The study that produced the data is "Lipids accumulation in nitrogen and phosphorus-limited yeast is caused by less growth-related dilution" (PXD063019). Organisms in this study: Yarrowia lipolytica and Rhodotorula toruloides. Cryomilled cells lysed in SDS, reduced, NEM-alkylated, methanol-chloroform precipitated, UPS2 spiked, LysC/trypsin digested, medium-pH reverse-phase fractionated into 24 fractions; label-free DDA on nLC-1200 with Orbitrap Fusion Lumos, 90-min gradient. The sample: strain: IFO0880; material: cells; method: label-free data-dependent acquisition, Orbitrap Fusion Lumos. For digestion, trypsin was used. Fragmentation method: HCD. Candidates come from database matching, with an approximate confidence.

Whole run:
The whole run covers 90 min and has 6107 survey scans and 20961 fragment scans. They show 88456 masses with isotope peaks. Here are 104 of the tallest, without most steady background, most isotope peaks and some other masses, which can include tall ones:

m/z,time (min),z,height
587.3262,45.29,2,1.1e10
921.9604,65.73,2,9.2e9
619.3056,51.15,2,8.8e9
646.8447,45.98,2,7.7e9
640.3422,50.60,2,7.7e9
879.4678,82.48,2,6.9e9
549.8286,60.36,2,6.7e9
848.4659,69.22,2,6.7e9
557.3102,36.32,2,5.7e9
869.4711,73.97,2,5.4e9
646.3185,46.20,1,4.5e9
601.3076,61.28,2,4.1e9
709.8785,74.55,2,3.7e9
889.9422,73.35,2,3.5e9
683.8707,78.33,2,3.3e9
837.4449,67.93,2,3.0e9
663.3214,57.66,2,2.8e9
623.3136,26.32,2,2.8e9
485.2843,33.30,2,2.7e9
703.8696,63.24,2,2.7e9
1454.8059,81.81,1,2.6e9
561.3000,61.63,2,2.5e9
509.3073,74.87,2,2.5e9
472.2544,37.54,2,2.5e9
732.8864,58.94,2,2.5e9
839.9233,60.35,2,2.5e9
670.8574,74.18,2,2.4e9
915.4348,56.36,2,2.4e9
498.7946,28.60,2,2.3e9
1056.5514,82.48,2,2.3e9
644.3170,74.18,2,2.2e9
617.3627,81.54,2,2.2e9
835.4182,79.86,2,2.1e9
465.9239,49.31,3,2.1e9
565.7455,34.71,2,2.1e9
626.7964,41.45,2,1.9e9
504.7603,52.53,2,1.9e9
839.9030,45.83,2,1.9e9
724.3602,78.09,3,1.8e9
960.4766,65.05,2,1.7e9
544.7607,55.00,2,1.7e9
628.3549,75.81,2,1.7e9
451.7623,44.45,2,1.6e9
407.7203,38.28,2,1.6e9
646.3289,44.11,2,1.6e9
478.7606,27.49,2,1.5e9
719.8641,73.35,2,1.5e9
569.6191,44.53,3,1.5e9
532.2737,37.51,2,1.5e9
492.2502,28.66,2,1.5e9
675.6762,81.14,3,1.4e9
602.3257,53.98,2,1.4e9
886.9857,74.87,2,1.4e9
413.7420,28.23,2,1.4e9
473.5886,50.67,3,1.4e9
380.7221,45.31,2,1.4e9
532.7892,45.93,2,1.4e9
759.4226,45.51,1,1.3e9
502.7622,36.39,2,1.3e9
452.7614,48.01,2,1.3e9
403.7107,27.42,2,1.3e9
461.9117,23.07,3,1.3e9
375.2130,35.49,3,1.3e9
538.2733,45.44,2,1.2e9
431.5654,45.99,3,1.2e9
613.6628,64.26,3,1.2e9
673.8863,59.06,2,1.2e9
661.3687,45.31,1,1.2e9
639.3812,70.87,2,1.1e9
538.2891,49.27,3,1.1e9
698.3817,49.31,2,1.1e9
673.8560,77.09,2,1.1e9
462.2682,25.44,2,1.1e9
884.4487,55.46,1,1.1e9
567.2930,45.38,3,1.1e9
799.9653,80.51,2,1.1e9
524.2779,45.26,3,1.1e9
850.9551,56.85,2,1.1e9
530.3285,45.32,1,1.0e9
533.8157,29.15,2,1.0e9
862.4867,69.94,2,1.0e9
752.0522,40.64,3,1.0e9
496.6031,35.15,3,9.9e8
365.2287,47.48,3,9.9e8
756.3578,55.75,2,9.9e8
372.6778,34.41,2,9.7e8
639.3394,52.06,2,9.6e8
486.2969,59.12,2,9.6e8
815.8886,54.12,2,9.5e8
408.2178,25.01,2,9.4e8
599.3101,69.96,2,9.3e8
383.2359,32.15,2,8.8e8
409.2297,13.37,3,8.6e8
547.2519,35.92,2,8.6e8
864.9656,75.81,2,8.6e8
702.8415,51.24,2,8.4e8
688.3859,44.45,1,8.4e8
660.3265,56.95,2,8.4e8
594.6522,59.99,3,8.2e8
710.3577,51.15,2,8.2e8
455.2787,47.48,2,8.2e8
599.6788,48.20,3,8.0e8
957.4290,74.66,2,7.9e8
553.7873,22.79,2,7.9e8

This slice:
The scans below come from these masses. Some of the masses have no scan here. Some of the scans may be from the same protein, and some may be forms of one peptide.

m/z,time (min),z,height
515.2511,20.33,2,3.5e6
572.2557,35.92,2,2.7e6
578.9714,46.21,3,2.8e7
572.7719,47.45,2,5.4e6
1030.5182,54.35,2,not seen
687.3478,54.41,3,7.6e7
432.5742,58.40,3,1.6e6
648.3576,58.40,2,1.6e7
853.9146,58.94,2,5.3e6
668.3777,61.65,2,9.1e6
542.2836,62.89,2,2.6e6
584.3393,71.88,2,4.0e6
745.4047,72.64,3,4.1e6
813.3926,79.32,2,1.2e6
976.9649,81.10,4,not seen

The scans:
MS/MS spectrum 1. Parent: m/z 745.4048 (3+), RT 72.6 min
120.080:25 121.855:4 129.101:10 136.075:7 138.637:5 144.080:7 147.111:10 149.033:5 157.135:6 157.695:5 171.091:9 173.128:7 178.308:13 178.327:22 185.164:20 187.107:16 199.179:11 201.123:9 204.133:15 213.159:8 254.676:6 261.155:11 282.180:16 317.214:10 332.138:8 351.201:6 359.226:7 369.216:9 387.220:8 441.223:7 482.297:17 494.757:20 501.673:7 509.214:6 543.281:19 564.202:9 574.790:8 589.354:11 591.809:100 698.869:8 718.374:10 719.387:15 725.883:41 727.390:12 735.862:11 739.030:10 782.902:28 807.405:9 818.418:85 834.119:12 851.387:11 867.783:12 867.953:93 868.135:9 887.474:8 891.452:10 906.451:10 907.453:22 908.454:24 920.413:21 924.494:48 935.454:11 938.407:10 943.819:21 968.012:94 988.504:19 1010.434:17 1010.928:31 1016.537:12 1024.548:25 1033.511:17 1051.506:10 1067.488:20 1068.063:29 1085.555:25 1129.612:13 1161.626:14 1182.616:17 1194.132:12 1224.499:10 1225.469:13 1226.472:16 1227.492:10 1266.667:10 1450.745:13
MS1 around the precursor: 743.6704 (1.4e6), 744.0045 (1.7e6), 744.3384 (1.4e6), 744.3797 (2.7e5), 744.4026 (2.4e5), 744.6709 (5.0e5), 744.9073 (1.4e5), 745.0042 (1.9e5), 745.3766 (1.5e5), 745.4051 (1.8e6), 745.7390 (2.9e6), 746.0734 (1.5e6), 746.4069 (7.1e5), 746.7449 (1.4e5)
Annotation: y1+ at 147.111, y2+ at 204.133, y3+ at 317.214, y9+ at 887.474, y10+ at 1016.537, y11+ at 1129.612, y12+ at 1266.667, y14+ at 1450.745, y14++ at 725.883, y15++ at 782.902, y16++ at 818.418, y17++ at 867.953, y18++ at 924.494, y19++ at 968.012, y20++ at 1024.548, y21++ at 1068.063, b2+ at 187.107, b4+ at 387.220, y1-H2O+ at 129.101, b3-H2O+ at 282.180, b4-H2O+ at 369.216, b5-H2O+ at 482.297, a4+ at 359.226, internal-SL-CO at 173.128, internal-LV-CO at 185.164, internal-SL at 201.123, internal-LV at 213.159
Peptide: VSLSLVANPSHLEAEDGVVLGK
ID confidence: very high

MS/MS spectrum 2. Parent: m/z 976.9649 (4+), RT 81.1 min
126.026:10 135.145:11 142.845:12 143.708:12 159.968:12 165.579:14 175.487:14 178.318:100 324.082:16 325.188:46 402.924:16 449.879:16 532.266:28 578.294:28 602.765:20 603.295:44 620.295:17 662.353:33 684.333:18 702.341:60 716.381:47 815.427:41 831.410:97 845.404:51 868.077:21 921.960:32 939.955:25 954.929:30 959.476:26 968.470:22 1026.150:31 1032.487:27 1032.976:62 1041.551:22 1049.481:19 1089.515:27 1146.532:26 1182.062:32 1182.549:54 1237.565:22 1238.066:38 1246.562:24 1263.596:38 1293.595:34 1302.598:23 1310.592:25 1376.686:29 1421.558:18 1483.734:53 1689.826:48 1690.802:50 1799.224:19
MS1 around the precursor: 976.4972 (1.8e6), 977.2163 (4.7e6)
Annotation: y5+ at 620.295, y8+ at 1049.481, y10+ at 1263.596, y11+ at 1376.686, y14+ at 1689.826, y14++ at 845.404, y18++ at 1032.487, y20++ at 1146.532, y21++ at 1182.062, b5+ at 532.266, b6+ at 603.295, b7+ at 716.381, b8+ at 831.410, b10+ at 1041.551, b11++ at 578.294, y10-NH3+ at 1246.562, y22-NH3++ at 1237.565, internal-PLN at 325.188, y22-NH3++ M+1 at 1238.066
Peptide: GH(ox)HIAALDPLNMQQADLDASTPSELTIEHYGWTEK
ID confidence: low
Alternative assignments: GHH(ox)IAALDPLNMQQADLDASTPSELTIEHYGWTEK - low; GHHIAALDPLNM(ox)QQADLDASTPSELTIEHYGWTEK - very low
The doubt is over which residue is modified.

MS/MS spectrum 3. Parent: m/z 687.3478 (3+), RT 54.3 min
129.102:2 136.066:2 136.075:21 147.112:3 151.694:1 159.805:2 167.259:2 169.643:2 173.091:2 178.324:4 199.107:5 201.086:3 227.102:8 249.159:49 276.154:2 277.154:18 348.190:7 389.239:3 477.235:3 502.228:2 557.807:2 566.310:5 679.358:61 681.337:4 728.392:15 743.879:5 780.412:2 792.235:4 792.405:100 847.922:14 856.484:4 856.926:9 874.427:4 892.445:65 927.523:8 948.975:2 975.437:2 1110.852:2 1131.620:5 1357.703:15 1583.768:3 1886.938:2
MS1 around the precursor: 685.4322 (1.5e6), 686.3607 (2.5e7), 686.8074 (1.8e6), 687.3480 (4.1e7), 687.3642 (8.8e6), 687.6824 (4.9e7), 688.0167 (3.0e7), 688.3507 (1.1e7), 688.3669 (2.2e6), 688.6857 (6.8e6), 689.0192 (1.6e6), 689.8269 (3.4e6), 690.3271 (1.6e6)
Annotation: y6+ at 728.392, y7+ at 856.484, y8+ at 927.523, y10+ at 1131.620, y10++ at 566.310, y12+ at 1357.703, y12++ at 679.358, y13++ at 743.879, y14++ at 792.405, y15++ at 856.926, y16++ at 892.445, b2+ at 277.154, b3+ at 348.190, b4+ at 477.235, y15-H2O++ at 847.922, a2+ at 249.159, internal-AE-CO at 173.091, internal-EP-CO at 199.107, internal-AE at 201.086, internal-EP at 227.102, internal-PEGFA at 502.228, immonium Y at 136.075
Peptide: YIAEPEPEGFAKPEEVVR
ID confidence: very high

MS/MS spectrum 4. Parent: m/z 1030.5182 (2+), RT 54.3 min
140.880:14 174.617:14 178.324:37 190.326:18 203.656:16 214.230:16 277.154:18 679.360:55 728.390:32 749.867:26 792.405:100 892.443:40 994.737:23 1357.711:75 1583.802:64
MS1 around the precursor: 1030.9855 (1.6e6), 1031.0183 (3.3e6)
The same neutral mass as scan 3, at another charge and at about the same time. Recurring here: scan 3's b2+, y6+, y12+, y12++, y14++ and y16++.
Annotation: y6+ at 728.390, y12+ at 1357.711, y12++ at 679.360, y14+ at 1583.802, y14++ at 792.405, y16++ at 892.443, b2+ at 277.154
Peptide: YIAEPEPEGFAKPEEVVR
ID confidence: low

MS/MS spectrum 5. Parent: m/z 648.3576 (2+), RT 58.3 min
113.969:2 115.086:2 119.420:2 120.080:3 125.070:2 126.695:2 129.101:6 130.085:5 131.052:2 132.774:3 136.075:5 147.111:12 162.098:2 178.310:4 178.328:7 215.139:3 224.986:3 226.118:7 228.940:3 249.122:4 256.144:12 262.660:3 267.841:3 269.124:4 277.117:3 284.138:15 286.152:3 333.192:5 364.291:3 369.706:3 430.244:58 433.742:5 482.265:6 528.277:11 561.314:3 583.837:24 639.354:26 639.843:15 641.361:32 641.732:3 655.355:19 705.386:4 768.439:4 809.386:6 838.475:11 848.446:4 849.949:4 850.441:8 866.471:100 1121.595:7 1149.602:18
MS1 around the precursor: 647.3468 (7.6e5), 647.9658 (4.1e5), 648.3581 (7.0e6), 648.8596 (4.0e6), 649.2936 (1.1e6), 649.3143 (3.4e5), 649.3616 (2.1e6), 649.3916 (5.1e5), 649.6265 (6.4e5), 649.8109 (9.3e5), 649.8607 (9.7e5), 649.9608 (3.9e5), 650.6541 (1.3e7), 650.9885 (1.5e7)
Annotation: y1+ at 147.111, y2+ at 333.192, y3+ at 430.244, y5+ at 655.355, y6+ at 768.439, y9++ at 583.837, b2+ at 286.152, b4+ at 528.277, b5+ at 641.361, b6++ at 369.706, b7+ at 866.471, b7++ at 433.742, b8++ at 482.265, b9+ at 1149.602, y1-H2O+ at 129.101, y1-NH3+ at 130.085, b2-NH3+ at 269.124, a7+ at 838.475, p-H2O++ at 639.354, p-NH3++ at 639.843, internal-PQ at 226.118, internal-PW-CO at 256.144, internal-PW at 284.138
Peptide: ERIEIPQPWK
ID confidence: very high

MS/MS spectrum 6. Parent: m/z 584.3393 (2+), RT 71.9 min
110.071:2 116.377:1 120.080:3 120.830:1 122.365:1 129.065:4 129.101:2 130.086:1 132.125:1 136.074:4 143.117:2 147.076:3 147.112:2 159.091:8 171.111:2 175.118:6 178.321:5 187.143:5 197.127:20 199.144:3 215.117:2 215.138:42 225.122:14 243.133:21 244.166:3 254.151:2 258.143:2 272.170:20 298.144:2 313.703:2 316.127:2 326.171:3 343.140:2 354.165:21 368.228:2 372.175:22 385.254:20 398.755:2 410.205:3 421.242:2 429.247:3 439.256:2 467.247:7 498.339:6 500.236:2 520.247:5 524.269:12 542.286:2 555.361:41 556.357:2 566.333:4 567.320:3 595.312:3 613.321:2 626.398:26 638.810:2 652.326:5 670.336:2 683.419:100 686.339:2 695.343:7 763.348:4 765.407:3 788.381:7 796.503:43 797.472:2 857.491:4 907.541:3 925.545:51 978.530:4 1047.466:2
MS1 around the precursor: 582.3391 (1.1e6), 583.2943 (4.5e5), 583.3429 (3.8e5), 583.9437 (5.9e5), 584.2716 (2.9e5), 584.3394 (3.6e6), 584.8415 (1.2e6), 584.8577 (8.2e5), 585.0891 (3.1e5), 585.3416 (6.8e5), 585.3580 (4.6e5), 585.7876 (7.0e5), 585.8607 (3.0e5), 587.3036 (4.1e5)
Annotation: y1+ at 175.118, y2+ at 272.170, y3+ at 385.254, y4+ at 498.339, y5+ at 555.361, y6+ at 626.398, y6++ at 313.703, y7+ at 683.419, y8+ at 796.503, y8++ at 398.755, y9+ at 925.545, b2+ at 243.133, b3+ at 372.175, b5+ at 542.286, b6+ at 613.321, b7+ at 670.336, y3-NH3+ at 368.228, y9-H2O+ at 907.541, b2-H2O+ at 225.122, b3-H2O+ at 354.165, b4-H2O+ at 467.247, b5-H2O+ at 524.269, b6-H2O+ at 595.312, b7-H2O+ at 652.326, b8-H2O+ at 765.407, a2+ at 215.138, internal-GA at 129.065, internal-LG-CO at 143.117, internal-LG at 171.111
Peptide: EIELGAGILPR
ID confidence: very high

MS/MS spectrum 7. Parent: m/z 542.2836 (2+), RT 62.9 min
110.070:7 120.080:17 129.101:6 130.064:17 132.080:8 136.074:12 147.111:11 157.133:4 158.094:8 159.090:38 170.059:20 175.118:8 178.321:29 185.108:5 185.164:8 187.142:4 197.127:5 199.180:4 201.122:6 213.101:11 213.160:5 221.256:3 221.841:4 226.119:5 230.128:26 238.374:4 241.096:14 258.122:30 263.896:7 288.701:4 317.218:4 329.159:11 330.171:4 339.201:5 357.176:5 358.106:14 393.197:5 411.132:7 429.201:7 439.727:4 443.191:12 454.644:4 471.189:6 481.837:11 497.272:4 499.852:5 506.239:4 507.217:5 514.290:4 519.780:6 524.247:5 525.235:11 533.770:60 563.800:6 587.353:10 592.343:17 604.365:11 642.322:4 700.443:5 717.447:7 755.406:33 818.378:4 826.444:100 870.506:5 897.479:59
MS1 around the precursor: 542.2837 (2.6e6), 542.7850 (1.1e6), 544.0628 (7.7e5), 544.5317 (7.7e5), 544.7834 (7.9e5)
Annotation: y1+ at 147.111, y3+ at 317.218, y5+ at 592.343, y6+ at 755.406, y7+ at 826.444, y8+ at 897.479, b2+ at 258.122, b3+ at 329.159, y1-H2O+ at 129.101, a2+ at 230.128, p-NH3++ at 533.770, immonium F at 120.080, immonium Y at 136.074, immonium W at 159.090
Peptide: WAAYFQGLK
ID confidence: very high

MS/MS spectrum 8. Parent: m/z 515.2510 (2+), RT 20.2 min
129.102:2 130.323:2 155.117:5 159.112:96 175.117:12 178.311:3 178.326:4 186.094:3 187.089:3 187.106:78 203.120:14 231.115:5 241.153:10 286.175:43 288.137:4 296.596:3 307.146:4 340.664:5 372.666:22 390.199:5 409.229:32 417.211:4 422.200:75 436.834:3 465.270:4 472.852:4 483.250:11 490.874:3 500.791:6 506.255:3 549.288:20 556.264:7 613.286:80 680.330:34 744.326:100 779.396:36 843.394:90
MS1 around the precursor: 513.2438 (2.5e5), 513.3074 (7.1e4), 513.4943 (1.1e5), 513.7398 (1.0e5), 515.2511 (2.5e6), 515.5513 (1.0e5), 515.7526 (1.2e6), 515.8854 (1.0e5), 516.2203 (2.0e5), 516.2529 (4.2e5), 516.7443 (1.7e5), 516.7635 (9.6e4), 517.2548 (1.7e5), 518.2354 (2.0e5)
Annotation: y1+ at 175.117, y3+ at 409.229, y4+ at 556.264, y5+ at 613.286, y5++ at 307.146, y6+ at 744.326, y6++ at 372.666, y7+ at 843.394, y7++ at 422.200, b2+ at 187.106, b3+ at 286.175, b4+ at 417.211, y5-CH4SO+ at 549.288, y6-CH4SO+ at 680.330, y7-CH4SO+ at 779.396, y7-CH4SO++ at 390.199, a2+ at 159.112, p-CH4SO++ at 483.250, internal-VM-CO at 203.120, internal-VM at 231.115, internal-VMG at 288.137
Peptide: SVVMGM(ox)PHR
ID confidence: very high

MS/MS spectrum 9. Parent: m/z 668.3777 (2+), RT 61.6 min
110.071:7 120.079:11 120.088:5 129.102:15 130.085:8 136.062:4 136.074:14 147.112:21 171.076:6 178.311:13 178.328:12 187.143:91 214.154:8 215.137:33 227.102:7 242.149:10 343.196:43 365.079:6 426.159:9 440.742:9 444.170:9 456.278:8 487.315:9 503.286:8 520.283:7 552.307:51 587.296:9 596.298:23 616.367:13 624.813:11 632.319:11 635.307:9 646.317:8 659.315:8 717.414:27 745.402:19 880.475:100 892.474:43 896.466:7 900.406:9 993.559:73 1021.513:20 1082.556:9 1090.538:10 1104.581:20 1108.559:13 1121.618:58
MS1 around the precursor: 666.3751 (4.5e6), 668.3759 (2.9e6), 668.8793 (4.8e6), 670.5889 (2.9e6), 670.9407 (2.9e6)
Annotation: y1+ at 147.112, y4+ at 487.315, y5+ at 616.367, y6+ at 717.414, y7+ at 880.475, y7++ at 440.742, y8+ at 993.559, y9+ at 1121.618, b2+ at 215.137, b3+ at 343.196, b4+ at 456.278, y1-H2O+ at 129.102, y1-NH3+ at 130.085, y9-NH3+ at 1104.581, y9-H2O++ at 552.307, a2+ at 187.143, internal-LQ-CO at 214.154, internal-LQ at 242.149, immonium Y at 136.074
Peptide: TLQIYTEQLVK
ID confidence: very high

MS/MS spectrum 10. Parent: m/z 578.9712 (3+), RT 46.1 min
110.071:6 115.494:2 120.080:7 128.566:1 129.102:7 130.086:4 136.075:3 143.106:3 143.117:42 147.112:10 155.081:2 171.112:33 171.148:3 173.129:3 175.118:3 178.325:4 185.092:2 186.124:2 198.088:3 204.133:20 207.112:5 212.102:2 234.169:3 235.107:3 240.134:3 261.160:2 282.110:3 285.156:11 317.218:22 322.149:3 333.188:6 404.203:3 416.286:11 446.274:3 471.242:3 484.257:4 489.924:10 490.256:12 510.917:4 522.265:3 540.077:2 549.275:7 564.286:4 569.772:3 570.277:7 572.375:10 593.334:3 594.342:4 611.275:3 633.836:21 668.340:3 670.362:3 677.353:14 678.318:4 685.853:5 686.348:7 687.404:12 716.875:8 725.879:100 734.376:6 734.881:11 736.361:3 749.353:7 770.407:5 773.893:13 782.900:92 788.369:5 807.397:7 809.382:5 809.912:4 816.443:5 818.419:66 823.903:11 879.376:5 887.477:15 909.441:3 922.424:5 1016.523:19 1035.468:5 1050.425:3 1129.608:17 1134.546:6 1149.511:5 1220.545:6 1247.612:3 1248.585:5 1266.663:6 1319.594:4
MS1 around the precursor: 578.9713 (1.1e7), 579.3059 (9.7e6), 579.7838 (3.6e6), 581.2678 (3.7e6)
Relative to scan 1, the neutral mass is about 499.30 Da lighter. Recurring here: that scan's y3+, y9+, y10+, y11+, y12+, y14++, y15++ and y16++.
Annotation: y1+ at 147.112, y2+ at 204.133, y3+ at 317.218, y4+ at 416.286, y6+ at 572.375, y7+ at 687.404, y8+ at 816.443, y9+ at 887.477, y10+ at 1016.523, y11+ at 1129.608, y12+ at 1266.663, y12++ at 633.836, y13++ at 677.353, y14++ at 725.879, y14+++ at 484.257, y15++ at 782.900, y16++ at 818.419, b2+ at 171.112, b3+ at 285.156, b12+ at 1220.545, y1-H2O+ at 129.102, y1-NH3+ at 130.086, y2-H2O+ at 186.124, y14-H2O++ at 716.875, y15-H2O++ at 773.893, y16-NH3++ at 809.912, a2+ at 143.117, internal-PS at 185.092, internal-NP at 212.102, internal-PSH at 322.149, immonium H at 110.071
Peptide: VANPSHLEAEDGVVLGK
ID confidence: very high

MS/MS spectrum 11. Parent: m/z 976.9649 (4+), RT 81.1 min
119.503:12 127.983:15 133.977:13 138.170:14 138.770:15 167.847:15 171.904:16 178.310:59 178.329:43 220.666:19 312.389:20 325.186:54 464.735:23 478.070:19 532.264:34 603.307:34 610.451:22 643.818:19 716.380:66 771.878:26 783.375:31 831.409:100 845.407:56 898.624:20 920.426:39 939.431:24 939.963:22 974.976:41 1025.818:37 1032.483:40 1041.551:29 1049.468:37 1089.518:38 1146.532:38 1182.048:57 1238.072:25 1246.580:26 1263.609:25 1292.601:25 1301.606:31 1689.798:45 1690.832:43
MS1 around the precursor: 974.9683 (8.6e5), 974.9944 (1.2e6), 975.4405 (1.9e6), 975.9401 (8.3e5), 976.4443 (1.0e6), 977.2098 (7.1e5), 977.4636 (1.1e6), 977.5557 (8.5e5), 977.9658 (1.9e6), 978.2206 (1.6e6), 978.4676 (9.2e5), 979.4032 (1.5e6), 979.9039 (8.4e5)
Annotation: y6+ at 783.375, y7+ at 920.426, y8+ at 1049.468, y10+ at 1263.609, y14+ at 1689.798, y14++ at 845.407, y16++ at 939.431, y17++ at 974.976, y18++ at 1032.483, y20++ at 1146.532, y21++ at 1182.048, b5+ at 532.264, b6+ at 603.307, b7+ at 716.380, b8+ at 831.409, b9++ at 464.735, b10+ at 1041.551, b12++ at 643.818, b14++ at 771.878, y10-NH3+ at 1246.580, y23-NH3++ at 1301.606, internal-PLN at 325.186
Peptide: GH(ox)HIAALDPLNMQQADLDASTPSELTIEHYGWTEK
ID confidence: low
Alternative assignments: GHH(ox)IAALDPLNMQQADLDASTPSELTIEHYGWTEK - low
The doubt is over which residue is modified.

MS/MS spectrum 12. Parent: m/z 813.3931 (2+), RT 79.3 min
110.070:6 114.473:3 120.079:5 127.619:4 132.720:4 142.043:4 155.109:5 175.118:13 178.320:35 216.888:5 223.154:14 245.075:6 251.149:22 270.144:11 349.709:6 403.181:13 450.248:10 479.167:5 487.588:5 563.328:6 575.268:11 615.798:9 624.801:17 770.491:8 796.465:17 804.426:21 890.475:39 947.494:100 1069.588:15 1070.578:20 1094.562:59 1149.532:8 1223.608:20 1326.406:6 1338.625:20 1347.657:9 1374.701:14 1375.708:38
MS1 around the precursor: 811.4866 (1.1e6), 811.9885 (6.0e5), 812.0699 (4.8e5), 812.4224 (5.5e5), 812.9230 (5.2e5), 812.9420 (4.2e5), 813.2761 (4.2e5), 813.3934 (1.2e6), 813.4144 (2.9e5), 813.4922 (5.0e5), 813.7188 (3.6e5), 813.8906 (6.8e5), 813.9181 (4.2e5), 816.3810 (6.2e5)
Annotation: y1+ at 175.118, y3+ at 450.248, y4+ at 563.328, y7+ at 890.475, y8+ at 947.494, y9+ at 1094.562, y10+ at 1223.608, y11+ at 1338.625, b4+ at 403.181, b3-H2O+ at 270.144, internal-DE at 245.075, immonium F at 120.079
Peptide: SSLDEFGPETLFQR
ID confidence: very high

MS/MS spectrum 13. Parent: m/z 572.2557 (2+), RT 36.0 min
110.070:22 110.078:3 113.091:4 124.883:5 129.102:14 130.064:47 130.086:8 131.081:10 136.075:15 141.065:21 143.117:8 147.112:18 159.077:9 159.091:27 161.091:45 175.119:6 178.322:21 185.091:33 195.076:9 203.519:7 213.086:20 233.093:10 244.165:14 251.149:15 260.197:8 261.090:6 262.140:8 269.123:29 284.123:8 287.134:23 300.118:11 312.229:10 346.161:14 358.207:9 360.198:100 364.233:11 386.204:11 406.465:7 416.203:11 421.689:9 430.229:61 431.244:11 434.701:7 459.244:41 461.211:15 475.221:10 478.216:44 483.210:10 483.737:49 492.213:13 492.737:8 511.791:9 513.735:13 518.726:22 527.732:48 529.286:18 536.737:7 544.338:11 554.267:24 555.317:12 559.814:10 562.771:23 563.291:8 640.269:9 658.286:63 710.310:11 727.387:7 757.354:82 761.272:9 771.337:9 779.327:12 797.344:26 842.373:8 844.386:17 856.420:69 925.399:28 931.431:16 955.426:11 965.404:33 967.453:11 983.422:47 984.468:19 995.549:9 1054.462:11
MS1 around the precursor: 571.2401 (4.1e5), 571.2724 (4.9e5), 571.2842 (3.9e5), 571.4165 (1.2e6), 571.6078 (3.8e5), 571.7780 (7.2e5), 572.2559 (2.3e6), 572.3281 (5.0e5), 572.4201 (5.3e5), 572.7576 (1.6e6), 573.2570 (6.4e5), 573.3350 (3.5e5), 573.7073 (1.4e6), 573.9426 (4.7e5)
Annotation: y2+ at 161.091, y6+ at 658.286, y7+ at 757.354, y8+ at 844.386, y9+ at 931.431, b2+ at 213.086, b3+ at 300.118, b7+ at 710.310, b8+ at 797.344, b9+ at 983.422, b9++ at 492.213, b10+ at 1054.462, b10++ at 527.732, b2-H2O+ at 195.076, b8-H2O+ at 779.327, b9-H2O+ at 965.404, b9-H2O++ at 483.210, b10-H2O++ at 518.726, a2+ at 185.091, a9+ at 955.426, immonium H at 110.070, immonium W at 159.091
Peptide: DPSSVHSSWAA
ID confidence: very high

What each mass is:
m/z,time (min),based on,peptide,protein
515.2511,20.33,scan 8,SVVMGM(ox)PHR,"2-oxoglutarate dehydrogenase, mitochondrial (A0A2T0A1L1)"
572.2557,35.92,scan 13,DPSSVHSSWAA,"2-oxoglutarate dehydrogenase, mitochondrial (A0A2T0A1L1)"
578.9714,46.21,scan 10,VANPSHLEAEDGVVLGK,"2-oxoglutarate dehydrogenase, mitochondrial (A0A2T0A1L1)"
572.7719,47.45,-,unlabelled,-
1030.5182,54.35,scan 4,YIAEPEPEGFAKPEEVVR (uncertain),"2-oxoglutarate dehydrogenase, mitochondrial (A0A2T0A1L1), if the peptide is right"
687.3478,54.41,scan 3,YIAEPEPEGFAKPEEVVR,"2-oxoglutarate dehydrogenase, mitochondrial (A0A2T0A1L1)"
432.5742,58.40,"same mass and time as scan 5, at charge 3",ERIEIPQPWK,"2-oxoglutarate dehydrogenase, mitochondrial (A0A2T0A1L1)"
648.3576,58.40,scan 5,ERIEIPQPWK,"2-oxoglutarate dehydrogenase, mitochondrial (A0A2T0A1L1)"
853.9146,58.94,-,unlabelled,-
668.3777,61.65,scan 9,TLQIYTEQLVK,"2-oxoglutarate dehydrogenase, mitochondrial (A0A2T0A1L1)"
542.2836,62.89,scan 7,WAAYFQGLK,"2-oxoglutarate dehydrogenase, mitochondrial (A0A2T0A1L1)"
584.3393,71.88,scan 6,EIELGAGILPR,"2-oxoglutarate dehydrogenase, mitochondrial (A0A2T0A1L1)"
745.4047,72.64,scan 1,VSLSLVANPSHLEAEDGVVLGK,"2-oxoglutarate dehydrogenase, mitochondrial (A0A2T0A1L1)"
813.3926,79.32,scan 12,SSLDEFGPETLFQR,"2-oxoglutarate dehydrogenase, mitochondrial (A0A2T0A1L1)"
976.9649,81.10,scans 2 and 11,GH(ox)HIAALDPLNMQQADLDASTPSELTIEHYGWTEK (site uncertain),"2-oxoglutarate dehydrogenase, mitochondrial (A0A2T0A1L1)"

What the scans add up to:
- Scans 1, 2, 3, 5, 6, 7, 8, 9, 10, 11, 12 and 13: 11 peptides of 2-oxoglutarate dehydrogenase, mitochondrial (AAT19DRAFT_10007, A0A2T0A1L1). These scans cover residues 61-77, 129-163, 168-178, 222-231, 290-298, 351-372, 521-531 and 851-882 of its 1020 residues. Scan 4 may belong here too.